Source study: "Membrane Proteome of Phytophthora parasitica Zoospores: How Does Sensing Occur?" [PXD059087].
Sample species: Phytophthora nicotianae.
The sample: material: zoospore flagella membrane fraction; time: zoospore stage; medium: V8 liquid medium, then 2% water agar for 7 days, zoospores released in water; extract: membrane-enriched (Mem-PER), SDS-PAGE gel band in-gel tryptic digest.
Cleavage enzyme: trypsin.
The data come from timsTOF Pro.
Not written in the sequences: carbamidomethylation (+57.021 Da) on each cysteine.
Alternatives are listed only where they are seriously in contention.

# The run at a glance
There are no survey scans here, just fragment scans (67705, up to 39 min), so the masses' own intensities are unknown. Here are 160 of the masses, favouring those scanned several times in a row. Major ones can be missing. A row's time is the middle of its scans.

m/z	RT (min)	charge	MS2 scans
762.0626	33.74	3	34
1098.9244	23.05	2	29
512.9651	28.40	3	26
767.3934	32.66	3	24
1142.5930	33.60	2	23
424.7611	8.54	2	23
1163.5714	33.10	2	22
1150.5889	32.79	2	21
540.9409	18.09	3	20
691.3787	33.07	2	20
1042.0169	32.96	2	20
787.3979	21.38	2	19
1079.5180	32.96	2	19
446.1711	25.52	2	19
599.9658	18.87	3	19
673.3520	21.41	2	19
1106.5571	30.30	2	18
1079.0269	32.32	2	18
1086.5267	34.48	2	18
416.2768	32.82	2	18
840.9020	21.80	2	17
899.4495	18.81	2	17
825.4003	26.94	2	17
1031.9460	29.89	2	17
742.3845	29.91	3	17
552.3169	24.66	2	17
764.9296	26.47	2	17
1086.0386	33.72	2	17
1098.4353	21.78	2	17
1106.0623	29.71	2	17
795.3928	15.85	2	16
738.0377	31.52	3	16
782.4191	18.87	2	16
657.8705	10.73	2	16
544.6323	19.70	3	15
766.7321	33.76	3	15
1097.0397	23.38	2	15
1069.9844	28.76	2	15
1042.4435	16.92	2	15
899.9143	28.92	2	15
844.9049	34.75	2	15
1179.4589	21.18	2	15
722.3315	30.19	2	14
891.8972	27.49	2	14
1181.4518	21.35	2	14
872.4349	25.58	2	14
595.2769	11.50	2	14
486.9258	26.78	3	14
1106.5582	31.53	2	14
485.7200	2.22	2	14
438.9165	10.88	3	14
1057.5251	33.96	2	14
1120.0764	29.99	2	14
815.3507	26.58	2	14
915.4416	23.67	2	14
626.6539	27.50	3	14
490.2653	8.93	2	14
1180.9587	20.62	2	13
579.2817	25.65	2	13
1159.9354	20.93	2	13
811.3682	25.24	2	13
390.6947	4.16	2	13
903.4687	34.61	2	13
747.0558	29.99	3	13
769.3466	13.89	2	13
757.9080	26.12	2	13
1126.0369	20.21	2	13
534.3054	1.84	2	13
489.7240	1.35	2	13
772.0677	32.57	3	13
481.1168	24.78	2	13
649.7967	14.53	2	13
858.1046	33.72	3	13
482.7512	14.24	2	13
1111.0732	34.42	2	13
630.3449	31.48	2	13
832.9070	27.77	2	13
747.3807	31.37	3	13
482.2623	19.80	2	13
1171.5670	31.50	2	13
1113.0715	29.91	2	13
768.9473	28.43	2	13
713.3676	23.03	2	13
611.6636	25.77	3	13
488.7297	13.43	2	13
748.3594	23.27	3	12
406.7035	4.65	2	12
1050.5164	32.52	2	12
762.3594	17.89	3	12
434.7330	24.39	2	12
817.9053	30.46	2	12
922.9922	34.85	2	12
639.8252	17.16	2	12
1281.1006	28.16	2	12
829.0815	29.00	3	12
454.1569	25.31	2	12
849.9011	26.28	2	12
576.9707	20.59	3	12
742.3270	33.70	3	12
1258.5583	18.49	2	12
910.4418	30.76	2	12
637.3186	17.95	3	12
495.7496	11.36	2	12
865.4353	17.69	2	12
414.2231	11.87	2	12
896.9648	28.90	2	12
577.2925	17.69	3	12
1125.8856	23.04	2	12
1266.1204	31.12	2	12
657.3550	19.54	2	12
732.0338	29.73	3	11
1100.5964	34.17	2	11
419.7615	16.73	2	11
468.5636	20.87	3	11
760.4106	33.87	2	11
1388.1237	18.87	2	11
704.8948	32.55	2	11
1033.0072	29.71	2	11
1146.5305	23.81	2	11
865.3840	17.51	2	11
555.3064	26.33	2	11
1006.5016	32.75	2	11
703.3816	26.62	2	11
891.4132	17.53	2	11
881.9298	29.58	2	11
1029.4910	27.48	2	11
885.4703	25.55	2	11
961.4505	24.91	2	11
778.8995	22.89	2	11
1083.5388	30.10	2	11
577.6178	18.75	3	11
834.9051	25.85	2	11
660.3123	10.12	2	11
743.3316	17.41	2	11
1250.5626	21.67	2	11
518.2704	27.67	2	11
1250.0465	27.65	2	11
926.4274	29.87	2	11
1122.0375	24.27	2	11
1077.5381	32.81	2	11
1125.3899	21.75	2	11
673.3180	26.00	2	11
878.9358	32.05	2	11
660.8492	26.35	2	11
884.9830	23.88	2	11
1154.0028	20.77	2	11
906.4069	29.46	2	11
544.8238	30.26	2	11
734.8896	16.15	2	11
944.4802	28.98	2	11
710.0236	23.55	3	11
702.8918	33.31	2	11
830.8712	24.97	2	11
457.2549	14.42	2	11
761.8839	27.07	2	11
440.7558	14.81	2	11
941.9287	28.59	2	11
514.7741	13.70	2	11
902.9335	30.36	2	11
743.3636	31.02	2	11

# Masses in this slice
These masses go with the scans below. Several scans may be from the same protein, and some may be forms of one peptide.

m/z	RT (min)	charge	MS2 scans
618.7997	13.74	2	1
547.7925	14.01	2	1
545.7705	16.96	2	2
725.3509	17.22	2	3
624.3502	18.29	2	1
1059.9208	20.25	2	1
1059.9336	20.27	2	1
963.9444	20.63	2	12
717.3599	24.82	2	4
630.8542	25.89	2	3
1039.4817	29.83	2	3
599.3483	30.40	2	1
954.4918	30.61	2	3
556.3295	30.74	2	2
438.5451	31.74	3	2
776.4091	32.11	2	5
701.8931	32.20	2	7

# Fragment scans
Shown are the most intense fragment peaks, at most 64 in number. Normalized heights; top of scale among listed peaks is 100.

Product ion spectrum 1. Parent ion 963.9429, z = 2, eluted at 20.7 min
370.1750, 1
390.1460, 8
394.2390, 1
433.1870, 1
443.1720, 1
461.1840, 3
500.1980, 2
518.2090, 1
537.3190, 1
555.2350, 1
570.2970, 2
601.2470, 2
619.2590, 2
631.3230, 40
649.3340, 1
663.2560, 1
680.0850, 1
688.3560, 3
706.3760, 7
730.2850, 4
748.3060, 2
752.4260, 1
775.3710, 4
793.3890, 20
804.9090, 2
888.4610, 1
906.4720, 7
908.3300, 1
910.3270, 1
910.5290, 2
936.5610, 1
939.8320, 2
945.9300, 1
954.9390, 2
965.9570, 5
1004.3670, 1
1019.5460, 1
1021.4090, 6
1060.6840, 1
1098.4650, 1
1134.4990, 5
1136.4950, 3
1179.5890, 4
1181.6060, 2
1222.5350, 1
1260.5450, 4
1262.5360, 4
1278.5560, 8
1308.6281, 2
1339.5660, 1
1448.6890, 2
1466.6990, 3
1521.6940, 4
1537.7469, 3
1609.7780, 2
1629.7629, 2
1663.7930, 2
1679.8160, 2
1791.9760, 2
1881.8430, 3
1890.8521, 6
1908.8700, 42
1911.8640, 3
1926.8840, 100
Candidate sequences: unknown

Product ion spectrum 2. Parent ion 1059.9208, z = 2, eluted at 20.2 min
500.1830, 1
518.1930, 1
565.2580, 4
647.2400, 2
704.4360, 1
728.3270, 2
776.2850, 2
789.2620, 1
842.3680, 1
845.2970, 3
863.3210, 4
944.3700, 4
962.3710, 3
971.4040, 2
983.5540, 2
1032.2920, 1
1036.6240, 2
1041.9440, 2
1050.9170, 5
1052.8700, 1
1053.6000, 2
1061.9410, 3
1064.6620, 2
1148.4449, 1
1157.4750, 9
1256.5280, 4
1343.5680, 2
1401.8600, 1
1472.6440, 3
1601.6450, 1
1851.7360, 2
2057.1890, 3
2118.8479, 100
Candidate sequences:
* EDCLEESVGEENYSSDTR (0.99)
Protein: B30.2/SPRY domain-containing protein (L916_09303, W2IYS9)
Peak annotations:
500.1830,b4-H2O
518.1930,b4
565.2580,y5
647.2400,b5
728.3270,y6
776.2850,b6
842.3680,y7
845.2970,b7-H2O
863.3210,b7
944.3700,b8-H2O
962.3710,b8
971.4040,y8
1050.9170,precursor-H2O++
1148.4449,b10
1157.4750,y10
1256.5280,y11
1343.5680,y12
1601.6450,y14
2118.8479,precursor

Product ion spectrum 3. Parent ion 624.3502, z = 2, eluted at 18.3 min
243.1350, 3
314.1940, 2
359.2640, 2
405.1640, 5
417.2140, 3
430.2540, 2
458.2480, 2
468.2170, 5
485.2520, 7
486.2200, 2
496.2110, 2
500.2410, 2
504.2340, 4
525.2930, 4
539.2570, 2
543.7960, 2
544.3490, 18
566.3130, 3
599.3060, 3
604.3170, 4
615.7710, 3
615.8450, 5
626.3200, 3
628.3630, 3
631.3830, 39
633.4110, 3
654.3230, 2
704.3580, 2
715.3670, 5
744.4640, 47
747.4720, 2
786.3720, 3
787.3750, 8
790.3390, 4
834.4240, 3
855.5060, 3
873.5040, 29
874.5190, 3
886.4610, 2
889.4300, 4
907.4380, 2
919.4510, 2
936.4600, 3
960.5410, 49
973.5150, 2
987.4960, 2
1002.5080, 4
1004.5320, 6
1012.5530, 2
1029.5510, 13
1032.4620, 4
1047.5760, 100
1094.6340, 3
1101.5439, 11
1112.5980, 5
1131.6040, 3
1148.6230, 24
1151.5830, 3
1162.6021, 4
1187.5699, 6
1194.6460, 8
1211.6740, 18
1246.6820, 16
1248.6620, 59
Candidate sequences:
* VTSSELSGQLVK (0.99)
Protein: D-3-phosphoglycerate dehydrogenase (L914_14097, W2MWF6)
Peak annotations:
243.1350,internal-EL
359.2640,y3
405.1640,internal-TSSE
486.2200,b5-H2O
504.2340,b5
544.3490,y5
599.3060,b6-H2O
615.8450,precursor-NH3++
631.3830,y6
704.3580,b7
744.4640,y7
855.5060,y8-H2O
873.5040,y8
889.4300,b9
960.5410,y9
1002.5080,b10
1029.5510,y10-H2O
1047.5760,y10
1131.6040,y11-NH3
1148.6230,y11

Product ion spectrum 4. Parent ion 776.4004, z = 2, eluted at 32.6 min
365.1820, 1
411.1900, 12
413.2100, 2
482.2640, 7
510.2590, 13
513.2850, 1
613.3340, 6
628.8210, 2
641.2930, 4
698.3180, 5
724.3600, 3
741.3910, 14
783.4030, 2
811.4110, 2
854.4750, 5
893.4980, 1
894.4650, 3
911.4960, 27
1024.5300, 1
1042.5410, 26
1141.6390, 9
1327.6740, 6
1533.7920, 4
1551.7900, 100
Candidate sequences:
* (-17.03)-QLADVMGIQTVEHK (0.99)
Protein: D-3-phosphoglycerate dehydrogenase (L914_14097, W2MWF6)
Peak annotations:
411.1900,b4
413.2100,y3
482.2640,a5
510.2590,b5
613.3340,y5
628.8210,y11++
641.2930,b6
698.3180,b7
724.3600,y6-NH3
741.3910,y6
811.4110,b8
854.4750,y7
893.4980,y8-H2O
894.4650,y8-NH3
911.4960,y8
1024.5300,y9-H2O
1042.5410,y9
1327.6740,y12
1551.7900,precursor

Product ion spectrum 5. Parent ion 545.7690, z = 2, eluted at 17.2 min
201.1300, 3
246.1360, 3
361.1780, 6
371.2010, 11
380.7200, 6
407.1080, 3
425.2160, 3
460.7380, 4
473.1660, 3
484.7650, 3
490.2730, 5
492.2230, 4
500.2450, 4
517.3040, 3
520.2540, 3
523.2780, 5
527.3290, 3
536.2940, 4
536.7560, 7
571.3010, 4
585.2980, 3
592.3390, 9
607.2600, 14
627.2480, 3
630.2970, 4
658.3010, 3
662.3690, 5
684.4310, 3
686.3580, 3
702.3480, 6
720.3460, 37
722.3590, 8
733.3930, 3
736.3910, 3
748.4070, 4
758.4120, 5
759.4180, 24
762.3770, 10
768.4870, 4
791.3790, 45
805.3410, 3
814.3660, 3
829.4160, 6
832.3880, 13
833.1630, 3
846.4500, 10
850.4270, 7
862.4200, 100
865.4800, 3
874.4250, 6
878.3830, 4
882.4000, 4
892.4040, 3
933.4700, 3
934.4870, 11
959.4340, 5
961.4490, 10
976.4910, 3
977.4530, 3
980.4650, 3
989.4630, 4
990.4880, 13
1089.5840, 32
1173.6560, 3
Candidate sequences:
* DIAAIDDETK (0.95)
Protein: B30.2/SPRY domain-containing protein (L916_09303, W2IYS9)
Peak annotations:
607.2600,y5
720.3460,y6
791.3790,y7
862.4200,y8

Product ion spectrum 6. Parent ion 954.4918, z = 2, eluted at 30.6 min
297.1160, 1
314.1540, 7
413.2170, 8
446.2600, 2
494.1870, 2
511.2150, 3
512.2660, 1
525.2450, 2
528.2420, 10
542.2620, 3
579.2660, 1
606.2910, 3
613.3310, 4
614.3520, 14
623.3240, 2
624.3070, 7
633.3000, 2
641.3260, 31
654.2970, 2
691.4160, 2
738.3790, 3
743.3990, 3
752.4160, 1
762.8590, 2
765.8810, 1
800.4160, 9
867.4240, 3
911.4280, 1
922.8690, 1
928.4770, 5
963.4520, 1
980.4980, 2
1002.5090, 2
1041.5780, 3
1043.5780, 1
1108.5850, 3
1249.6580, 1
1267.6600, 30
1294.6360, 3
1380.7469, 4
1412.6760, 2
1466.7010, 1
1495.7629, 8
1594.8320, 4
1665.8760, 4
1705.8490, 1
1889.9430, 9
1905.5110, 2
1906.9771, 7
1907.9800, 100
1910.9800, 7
Candidate sequences:
* NQAVDLPELQGEPADIAK (0.99)
Protein: Inosine triphosphate pyrophosphatase (AM587_10017716, A0A0W8AZF3)
Peak annotations:
297.1160,b3-NH3
413.2170,b4
446.2600,y4
511.2150,b5-NH3
528.2420,b5
613.3310,a6
614.3520,y6
623.3240,b6-H2O
624.3070,b6-NH3
641.3260,b6
738.3790,b7
743.3990,y7
800.4160,y8
867.4240,b8
928.4770,y9
980.4980,b9
1041.5780,y10
1108.5850,b10
1249.6580,y12-H2O
1267.6600,y12
1294.6360,b12
1380.7469,y13
1495.7629,y14
1594.8320,y15
1665.8760,y16
1907.9800,precursor

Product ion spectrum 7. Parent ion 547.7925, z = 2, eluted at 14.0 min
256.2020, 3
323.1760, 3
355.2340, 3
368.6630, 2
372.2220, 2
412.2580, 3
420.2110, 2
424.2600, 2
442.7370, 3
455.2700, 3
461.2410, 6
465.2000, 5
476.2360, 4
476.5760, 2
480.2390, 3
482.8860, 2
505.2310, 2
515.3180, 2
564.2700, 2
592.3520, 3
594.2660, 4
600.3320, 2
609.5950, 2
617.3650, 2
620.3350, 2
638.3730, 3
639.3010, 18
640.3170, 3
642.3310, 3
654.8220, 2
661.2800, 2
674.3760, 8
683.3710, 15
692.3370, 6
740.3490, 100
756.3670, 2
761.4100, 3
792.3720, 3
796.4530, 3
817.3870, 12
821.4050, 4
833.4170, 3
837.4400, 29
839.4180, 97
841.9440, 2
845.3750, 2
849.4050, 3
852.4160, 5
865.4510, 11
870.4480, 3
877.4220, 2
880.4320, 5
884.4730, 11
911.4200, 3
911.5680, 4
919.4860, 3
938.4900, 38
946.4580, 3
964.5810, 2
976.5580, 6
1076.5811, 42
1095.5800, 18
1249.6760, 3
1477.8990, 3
Candidate sequences:
* GVVVTYEAEK (0.99)
Protein: B30.2/SPRY domain-containing protein (L916_09303, W2IYS9)
Peak annotations:
355.2340,b4
420.2110,y7++
465.2000,internal-TYEA
476.2360,y4
639.3010,y5
740.3490,y6
821.4050,y7-H2O
839.4180,y7
938.4900,y8

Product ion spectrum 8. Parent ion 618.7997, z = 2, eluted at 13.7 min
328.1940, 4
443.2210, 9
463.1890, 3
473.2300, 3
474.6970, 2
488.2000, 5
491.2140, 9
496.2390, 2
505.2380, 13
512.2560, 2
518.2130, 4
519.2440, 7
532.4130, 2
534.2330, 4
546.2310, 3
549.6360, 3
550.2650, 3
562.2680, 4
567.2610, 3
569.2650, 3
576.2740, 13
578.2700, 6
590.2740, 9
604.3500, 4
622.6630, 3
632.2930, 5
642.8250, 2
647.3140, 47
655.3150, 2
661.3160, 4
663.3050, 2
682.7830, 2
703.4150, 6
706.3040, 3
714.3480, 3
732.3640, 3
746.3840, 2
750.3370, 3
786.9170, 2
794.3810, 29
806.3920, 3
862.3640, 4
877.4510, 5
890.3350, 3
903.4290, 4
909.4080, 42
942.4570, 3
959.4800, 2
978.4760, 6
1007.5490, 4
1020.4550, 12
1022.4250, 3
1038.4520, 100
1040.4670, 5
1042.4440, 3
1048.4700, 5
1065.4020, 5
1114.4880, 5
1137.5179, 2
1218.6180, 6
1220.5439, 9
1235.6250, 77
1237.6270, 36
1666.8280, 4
Candidate sequences:
* VVEDFAAENSR (0.99)
Protein: D-3-phosphoglycerate dehydrogenase (L914_14097, W2MWF6)
Peak annotations:
443.2210,b4
491.2140,internal-VEDF
505.2380,y4
569.2650,y10++
576.2740,y5
647.3140,y6
661.3160,b6
714.3480,b7-H2O
732.3640,b7
794.3810,y7
909.4080,y8
1020.4550,y9-H2O
1038.4520,y9
1137.5179,y10

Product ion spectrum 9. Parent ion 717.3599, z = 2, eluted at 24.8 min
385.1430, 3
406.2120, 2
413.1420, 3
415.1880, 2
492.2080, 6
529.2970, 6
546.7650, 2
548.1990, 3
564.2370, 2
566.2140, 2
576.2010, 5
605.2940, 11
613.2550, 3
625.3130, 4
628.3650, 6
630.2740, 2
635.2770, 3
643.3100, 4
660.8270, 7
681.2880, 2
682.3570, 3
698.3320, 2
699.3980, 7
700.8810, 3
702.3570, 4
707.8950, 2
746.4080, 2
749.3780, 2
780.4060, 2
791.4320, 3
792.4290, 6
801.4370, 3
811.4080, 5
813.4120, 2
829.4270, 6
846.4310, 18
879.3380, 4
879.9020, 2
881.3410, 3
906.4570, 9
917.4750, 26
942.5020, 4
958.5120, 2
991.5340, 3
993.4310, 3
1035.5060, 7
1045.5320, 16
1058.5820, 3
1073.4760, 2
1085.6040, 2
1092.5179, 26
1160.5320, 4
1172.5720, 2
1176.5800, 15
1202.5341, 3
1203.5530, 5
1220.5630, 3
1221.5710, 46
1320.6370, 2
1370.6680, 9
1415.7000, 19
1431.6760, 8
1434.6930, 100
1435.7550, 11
Candidate sequences:
* LGSMQAQLLDDSR (0.99)
Protein: D-3-phosphoglycerate dehydrogenase (L914_14097, W2MWF6)
Peak annotations:
492.2080,y4
605.2940,y5
660.8270,y12++
698.3320,b7-H2O
801.4370,a8
811.4080,b8-H2O
829.4270,b8
846.4310,y7
917.4750,y8
942.5020,b9
1045.5320,y9
1172.5720,b11
1176.5800,y10
1320.6370,y12

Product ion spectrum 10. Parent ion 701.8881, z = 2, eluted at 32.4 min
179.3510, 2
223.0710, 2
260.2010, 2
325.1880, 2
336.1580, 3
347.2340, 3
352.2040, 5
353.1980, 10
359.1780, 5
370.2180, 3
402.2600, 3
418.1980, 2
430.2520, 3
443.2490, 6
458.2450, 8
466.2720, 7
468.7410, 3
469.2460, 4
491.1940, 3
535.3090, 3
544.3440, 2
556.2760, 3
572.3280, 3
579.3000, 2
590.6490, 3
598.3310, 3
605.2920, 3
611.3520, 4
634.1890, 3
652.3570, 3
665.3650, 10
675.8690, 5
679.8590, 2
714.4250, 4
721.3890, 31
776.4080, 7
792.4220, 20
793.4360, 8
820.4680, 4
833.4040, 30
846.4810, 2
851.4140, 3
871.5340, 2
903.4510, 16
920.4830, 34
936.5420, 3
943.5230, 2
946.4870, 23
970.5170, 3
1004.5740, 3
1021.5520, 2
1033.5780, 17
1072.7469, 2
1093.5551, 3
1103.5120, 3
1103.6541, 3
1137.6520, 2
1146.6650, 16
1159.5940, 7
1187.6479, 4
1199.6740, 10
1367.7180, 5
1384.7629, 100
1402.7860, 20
Candidate sequences:
* QQLLQAWTSSLK (0.99)
Protein: B30.2/SPRY domain-containing protein (L916_09303, W2IYS9)
Peak annotations:
260.2010,y2
347.2340,y3
352.2040,b3-H2O
466.2720,b4-NH3
535.3090,y5
611.3520,b5
665.3650,b6-NH3
721.3890,y6
792.4220,y7
903.4510,y8-NH3
920.4830,y8
1033.5780,y9
1146.6650,y10

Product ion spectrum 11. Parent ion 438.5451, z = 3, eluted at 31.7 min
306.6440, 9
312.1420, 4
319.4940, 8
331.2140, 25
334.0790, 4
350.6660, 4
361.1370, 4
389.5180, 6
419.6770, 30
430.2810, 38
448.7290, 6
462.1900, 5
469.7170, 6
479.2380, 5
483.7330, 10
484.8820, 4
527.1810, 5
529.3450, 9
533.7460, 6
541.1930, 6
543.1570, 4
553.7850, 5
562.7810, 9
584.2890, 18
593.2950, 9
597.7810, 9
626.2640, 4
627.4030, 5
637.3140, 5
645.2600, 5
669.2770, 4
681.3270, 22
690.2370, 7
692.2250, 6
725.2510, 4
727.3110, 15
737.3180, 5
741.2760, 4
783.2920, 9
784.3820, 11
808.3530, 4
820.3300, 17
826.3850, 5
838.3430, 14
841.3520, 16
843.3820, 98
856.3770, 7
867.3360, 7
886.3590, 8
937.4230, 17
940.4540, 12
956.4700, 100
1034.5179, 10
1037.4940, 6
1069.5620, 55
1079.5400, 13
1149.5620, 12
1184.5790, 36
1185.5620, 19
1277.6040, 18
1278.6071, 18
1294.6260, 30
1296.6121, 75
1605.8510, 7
Candidate sequences: not identified

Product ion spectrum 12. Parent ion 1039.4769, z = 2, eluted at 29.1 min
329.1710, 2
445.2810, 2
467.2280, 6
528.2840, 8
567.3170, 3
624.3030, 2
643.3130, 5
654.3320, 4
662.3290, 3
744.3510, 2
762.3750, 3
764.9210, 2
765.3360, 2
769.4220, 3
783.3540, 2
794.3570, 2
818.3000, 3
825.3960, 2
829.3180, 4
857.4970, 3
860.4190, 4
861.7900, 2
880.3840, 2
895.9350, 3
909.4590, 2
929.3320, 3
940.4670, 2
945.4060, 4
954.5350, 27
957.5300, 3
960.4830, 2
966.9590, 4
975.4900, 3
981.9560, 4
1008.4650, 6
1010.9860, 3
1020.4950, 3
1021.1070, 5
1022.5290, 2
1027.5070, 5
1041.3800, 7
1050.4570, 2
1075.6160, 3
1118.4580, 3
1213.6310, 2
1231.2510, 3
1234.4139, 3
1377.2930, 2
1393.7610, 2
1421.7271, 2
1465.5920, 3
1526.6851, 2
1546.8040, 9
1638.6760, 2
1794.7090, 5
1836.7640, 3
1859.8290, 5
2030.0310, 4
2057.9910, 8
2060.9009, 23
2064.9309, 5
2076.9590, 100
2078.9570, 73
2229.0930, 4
Candidate sequences:
* AFTFVNQNDDGQSACYLK (0.60)
Protein: Apple domain-containing protein (L917_00517, W2M2S0), if the peptide is right
Peak annotations:
467.2280,b4
654.3320,y5
662.3290,b6-H2O
1638.6760,b15-NH3
1859.8290,y16

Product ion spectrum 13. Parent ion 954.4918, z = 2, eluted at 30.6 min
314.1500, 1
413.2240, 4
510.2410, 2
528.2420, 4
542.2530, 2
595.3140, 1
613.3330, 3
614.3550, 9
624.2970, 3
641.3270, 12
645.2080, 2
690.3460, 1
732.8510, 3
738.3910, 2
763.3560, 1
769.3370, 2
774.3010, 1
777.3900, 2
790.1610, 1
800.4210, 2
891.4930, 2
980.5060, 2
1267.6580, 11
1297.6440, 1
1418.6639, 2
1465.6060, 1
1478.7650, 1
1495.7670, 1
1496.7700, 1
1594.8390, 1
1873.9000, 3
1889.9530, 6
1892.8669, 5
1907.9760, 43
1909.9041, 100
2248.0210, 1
The same precursor as scan 6 and at about the same time. The peaks in common include that scan's b6, b7, b9, y6, y8, y12, y14 and y15.
Candidate sequences:
* NQAVDLPELQGEPADIAK (0.90)
Protein: Inosine triphosphate pyrophosphatase (AM587_10017716, A0A0W8AZF3)
Peak annotations:
314.1500,b3
528.2420,b5
613.3330,a6
614.3550,y6
624.2970,b6-NH3
641.3270,b6
738.3910,b7
800.4210,y8
980.5060,b9
1267.6580,y12
1478.7650,y14-NH3
1495.7670,y14
1496.7700,y14 iso1
1594.8390,y15
1907.9760,precursor

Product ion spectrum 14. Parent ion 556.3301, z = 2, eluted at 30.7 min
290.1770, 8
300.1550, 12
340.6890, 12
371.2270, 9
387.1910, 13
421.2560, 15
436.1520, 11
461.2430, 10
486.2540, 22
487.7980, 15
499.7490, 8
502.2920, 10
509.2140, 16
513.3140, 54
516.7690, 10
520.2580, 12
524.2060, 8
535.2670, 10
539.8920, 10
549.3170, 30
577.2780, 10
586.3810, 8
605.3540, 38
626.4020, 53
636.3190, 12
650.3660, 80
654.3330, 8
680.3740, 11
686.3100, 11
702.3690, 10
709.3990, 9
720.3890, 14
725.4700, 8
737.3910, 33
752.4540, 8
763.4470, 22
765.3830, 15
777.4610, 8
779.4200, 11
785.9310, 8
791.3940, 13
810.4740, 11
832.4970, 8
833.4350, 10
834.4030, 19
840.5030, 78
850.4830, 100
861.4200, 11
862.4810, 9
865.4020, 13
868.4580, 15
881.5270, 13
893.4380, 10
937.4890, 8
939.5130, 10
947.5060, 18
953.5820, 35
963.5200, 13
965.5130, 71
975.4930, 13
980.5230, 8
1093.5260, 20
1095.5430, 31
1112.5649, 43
Candidate sequences:
* SALDVLPLQR (0.99)
Protein: B30.2/SPRY domain-containing protein (L916_09303, W2IYS9)
Peak annotations:
300.1550,internal-ALD
387.1910,b4
486.2540,b5
513.3140,y4
626.4020,y5
725.4700,y6
840.5030,y7
953.5820,y8
Another precursor seems to contribute: FDSLTQVFR, charge 2, m/z 556.79; its peaks: y3 421.2560, y4 549.3170, y5 650.3660, y6 763.4470, b7 791.3940, y7 850.4830, y8 965.5130

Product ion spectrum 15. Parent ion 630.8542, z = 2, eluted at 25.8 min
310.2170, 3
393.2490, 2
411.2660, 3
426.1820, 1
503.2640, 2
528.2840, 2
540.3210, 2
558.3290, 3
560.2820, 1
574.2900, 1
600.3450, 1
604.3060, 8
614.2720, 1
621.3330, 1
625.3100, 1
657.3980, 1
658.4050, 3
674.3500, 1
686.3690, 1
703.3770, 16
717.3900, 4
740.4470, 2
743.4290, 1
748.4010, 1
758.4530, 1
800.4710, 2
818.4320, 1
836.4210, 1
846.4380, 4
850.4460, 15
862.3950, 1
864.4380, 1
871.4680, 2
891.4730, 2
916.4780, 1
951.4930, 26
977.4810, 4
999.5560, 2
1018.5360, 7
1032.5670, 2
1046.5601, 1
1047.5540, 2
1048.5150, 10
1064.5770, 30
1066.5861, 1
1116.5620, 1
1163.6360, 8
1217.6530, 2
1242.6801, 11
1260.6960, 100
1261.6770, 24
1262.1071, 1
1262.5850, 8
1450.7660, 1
Candidate sequences:
* PVLTFVTGNANK (0.99)
Protein: Inosine triphosphate pyrophosphatase (AM587_10017716, A0A0W8AZF3)
Peak annotations:
310.2170,b3
393.2490,b4-H2O
411.2660,b4
503.2640,y5
540.3210,b5-H2O
558.3290,b5
604.3060,y6
657.3980,b6
703.3770,y7
740.4470,b7-H2O
758.4530,b7
850.4460,y8
951.4930,y9
1046.5601,y10-H2O
1047.5540,y10-NH3
1064.5770,y10
1163.6360,y11
1260.6960,precursor

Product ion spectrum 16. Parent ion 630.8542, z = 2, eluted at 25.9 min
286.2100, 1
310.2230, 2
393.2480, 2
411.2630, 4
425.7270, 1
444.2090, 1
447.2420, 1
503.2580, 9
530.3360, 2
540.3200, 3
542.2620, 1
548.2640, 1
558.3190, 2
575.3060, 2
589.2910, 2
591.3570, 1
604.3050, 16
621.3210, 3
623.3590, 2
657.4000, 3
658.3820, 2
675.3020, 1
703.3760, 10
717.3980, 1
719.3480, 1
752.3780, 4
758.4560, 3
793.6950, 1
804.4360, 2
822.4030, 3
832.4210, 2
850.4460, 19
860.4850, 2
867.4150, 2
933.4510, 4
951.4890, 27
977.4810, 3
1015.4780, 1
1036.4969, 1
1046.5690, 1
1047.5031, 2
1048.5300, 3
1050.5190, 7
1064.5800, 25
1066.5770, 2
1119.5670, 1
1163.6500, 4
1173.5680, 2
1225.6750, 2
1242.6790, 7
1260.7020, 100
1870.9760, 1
The same precursor as scan 15 and at about the same time. The peaks in common include scan 15's b7, y5, y6, y7, y8, y9, y10 and y11.
Candidate sequences:
* PVLTFVTGNANK (0.99)
Protein: Inosine triphosphate pyrophosphatase (AM587_10017716, A0A0W8AZF3)
Peak annotations:
393.2480,b4-H2O
411.2630,b4
425.7270,y8++
503.2580,y5
540.3200,b5-H2O
604.3050,y6
657.4000,b6
703.3760,y7
758.4560,b7
850.4460,y8
951.4890,y9
1046.5690,y10-H2O
1064.5800,y10
1163.6500,y11
1260.7020,precursor

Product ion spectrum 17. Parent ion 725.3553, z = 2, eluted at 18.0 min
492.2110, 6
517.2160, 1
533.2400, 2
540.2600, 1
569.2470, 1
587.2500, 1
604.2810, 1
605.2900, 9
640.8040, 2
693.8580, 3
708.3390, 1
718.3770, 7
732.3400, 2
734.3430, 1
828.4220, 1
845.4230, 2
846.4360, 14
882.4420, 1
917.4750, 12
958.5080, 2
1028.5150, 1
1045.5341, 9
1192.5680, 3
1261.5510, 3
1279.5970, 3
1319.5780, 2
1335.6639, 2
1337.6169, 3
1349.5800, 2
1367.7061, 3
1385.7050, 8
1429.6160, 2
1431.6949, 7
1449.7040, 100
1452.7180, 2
Relative to scan 9, the neutral mass is about 15.99 Da heavier. Recurring here: scan 9's y4, y5, y7, y8 and y9. Shifted by that mass: that scan's b8 to 845.4230, b9 to 958.5080, y10 to 1192.5680.
Candidate sequences:
* LGSM(+15.99)QAQLLDDSR (0.99)
Protein: D-3-phosphoglycerate dehydrogenase (L914_14097, W2MWF6)
Peak annotations:
492.2110,y4
533.2400,b5
587.2500,b6-NH3
604.2810,b6
605.2900,y5
718.3770,y6
732.3400,b7
828.4220,y7-H2O
845.4230,b8
846.4360,y7
917.4750,y8
958.5080,b9
1028.5150,y9-NH3
1045.5341,y9
1192.5680,y10
1279.5970,y11
1449.7040,precursor

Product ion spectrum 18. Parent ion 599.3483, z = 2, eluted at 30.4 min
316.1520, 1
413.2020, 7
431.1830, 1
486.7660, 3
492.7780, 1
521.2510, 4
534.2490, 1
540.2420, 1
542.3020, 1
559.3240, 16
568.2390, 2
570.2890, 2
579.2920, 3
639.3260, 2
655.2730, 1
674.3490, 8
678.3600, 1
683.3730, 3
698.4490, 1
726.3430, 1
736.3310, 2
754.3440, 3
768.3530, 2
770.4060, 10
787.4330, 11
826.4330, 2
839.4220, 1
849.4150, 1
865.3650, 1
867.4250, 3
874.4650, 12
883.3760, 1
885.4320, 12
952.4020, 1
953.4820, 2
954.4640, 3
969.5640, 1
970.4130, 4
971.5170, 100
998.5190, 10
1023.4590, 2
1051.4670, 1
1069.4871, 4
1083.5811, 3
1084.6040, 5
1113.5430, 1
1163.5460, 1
Candidate sequences:
* LLPSLDPSSIR (0.99)
Protein: B30.2/SPRY domain-containing protein (L916_09303, W2IYS9)
Peak annotations:
316.1520,internal-SLD
413.2020,internal-PSLD
559.3240,y5
674.3490,y6
770.4060,y7-NH3
787.4330,y7
874.4650,y8
971.5170,y9
1084.6040,y10

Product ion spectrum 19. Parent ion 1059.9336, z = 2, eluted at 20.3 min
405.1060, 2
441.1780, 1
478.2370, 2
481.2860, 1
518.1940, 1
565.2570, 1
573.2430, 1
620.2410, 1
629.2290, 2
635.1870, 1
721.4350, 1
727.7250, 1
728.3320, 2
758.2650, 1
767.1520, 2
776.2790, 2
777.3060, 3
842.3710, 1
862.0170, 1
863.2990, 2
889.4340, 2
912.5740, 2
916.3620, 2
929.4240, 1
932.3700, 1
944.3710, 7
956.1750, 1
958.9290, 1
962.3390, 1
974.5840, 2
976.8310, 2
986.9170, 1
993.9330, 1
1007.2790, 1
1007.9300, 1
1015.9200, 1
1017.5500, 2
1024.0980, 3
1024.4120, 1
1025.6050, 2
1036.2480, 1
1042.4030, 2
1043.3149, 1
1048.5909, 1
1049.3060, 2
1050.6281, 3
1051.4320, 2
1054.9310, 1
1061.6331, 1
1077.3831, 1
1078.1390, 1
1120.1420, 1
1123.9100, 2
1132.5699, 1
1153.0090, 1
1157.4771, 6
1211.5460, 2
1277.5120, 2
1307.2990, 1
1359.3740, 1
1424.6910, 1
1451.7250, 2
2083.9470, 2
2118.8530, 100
The same precursor as scan 2 and at about the same time. Recurring here: scan 2's b4, b6, y5, y6, y7 and y10.
Candidate sequences:
* EDCLEESVGEENYSSDTR (0.90)
Protein: B30.2/SPRY domain-containing protein (L916_09303, W2IYS9)
Peak annotations:
405.1060,b3
518.1940,b4
565.2570,y5
629.2290,b5-H2O
728.3320,y6
758.2650,b6-H2O
776.2790,b6
842.3710,y7
863.2990,b7
944.3710,b8-H2O
1157.4771,y10
2118.8530,precursor

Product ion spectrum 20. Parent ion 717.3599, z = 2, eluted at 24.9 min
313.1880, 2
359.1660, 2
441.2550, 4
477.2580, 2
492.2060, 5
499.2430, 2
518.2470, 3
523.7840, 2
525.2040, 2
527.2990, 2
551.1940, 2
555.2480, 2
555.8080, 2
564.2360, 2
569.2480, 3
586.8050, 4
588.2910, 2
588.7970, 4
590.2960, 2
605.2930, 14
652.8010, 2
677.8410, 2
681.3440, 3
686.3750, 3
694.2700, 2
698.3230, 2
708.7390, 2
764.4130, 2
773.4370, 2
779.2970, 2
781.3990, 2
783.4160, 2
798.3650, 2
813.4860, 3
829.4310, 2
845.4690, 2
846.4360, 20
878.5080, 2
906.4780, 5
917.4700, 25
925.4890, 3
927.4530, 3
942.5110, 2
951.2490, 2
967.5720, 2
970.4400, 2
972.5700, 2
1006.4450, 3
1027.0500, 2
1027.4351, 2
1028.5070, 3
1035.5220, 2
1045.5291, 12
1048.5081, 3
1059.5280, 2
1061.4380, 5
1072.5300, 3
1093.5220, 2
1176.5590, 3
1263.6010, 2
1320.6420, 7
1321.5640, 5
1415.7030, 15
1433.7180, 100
The same precursor as scan 9 and at about the same time. The peaks in common include scan 9's b9, y4, y5, y7, y8, y9, y10 and y12.
Candidate sequences:
* LGSMQAQLLDDSR (0.99)
Protein: D-3-phosphoglycerate dehydrogenase (L914_14097, W2MWF6)
Peak annotations:
313.1880,internal-AQL
359.1660,y3-H2O
492.2060,y4
499.2430,b5-H2O
588.2910,b6
588.7970,y10++
605.2930,y5
698.3230,b7-H2O
829.4310,b8
846.4360,y7
917.4700,y8
925.4890,b9-NH3
942.5110,b9
1028.5070,y9-NH3
1045.5291,y9
1176.5590,y10
1263.6010,y11
1320.6420,y12
1433.7180,precursor

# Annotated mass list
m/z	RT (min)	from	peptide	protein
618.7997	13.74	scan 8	VVEDFAAENSR	D-3-phosphoglycerate dehydrogenase (W2MWF6)
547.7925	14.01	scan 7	GVVVTYEAEK	B30.2/SPRY domain-containing protein (W2IYS9)
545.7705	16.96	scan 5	DIAAIDDETK	B30.2/SPRY domain-containing protein (W2IYS9)
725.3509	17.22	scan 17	LGSM(+15.99)QAQLLDDSR	D-3-phosphoglycerate dehydrogenase (W2MWF6)
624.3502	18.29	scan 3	VTSSELSGQLVK	D-3-phosphoglycerate dehydrogenase (W2MWF6)
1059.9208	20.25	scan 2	EDCLEESVGEENYSSDTR	B30.2/SPRY domain-containing protein (W2IYS9)
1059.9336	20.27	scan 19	EDCLEESVGEENYSSDTR	B30.2/SPRY domain-containing protein (W2IYS9)
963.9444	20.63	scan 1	unknown	-
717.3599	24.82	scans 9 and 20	LGSMQAQLLDDSR	D-3-phosphoglycerate dehydrogenase (W2MWF6)
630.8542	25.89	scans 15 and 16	PVLTFVTGNANK	Inosine triphosphate pyrophosphatase (A0A0W8AZF3)
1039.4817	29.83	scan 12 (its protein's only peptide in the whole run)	AFTFVNQNDDGQSACYLK (uncertain)	Apple domain-containing protein (W2M2S0), if the peptide is right (rests on one peptide)
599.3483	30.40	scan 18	LLPSLDPSSIR	B30.2/SPRY domain-containing protein (W2IYS9)
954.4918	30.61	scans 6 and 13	NQAVDLPELQGEPADIAK	Inosine triphosphate pyrophosphatase (A0A0W8AZF3)
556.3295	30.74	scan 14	SALDVLPLQR	B30.2/SPRY domain-containing protein (W2IYS9)
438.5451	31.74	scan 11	unknown	-
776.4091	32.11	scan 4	(-17.03)-QLADVMGIQTVEHK	D-3-phosphoglycerate dehydrogenase (W2MWF6)
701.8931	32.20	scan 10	QQLLQAWTSSLK	B30.2/SPRY domain-containing protein (W2IYS9)

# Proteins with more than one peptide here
- Scans 2, 5, 7, 10, 14, 18 and 19: 6 peptides of B30.2/SPRY domain-containing protein (L916_09303, W2IYS9). These scans cover residues 2089-2099, 2296-2305, 2924-2941, 3207-3218, 3251-3260 and 3265-3274 of its 4810 residues.
- Scans 3, 4, 8, 9, 17 and 20: 4 peptides of D-3-phosphoglycerate dehydrogenase (L914_14097, W2MWF6). These scans cover residues 359-371, 384-395, 417-430 and 878-888 of its 979 residues.
- Scans 6, 13, 15 and 16: 2 peptides of Inosine triphosphate pyrophosphatase (AM587_10017716, A0A0W8AZF3). These scans cover residues 6-17 and 35-52 of its 334 residues.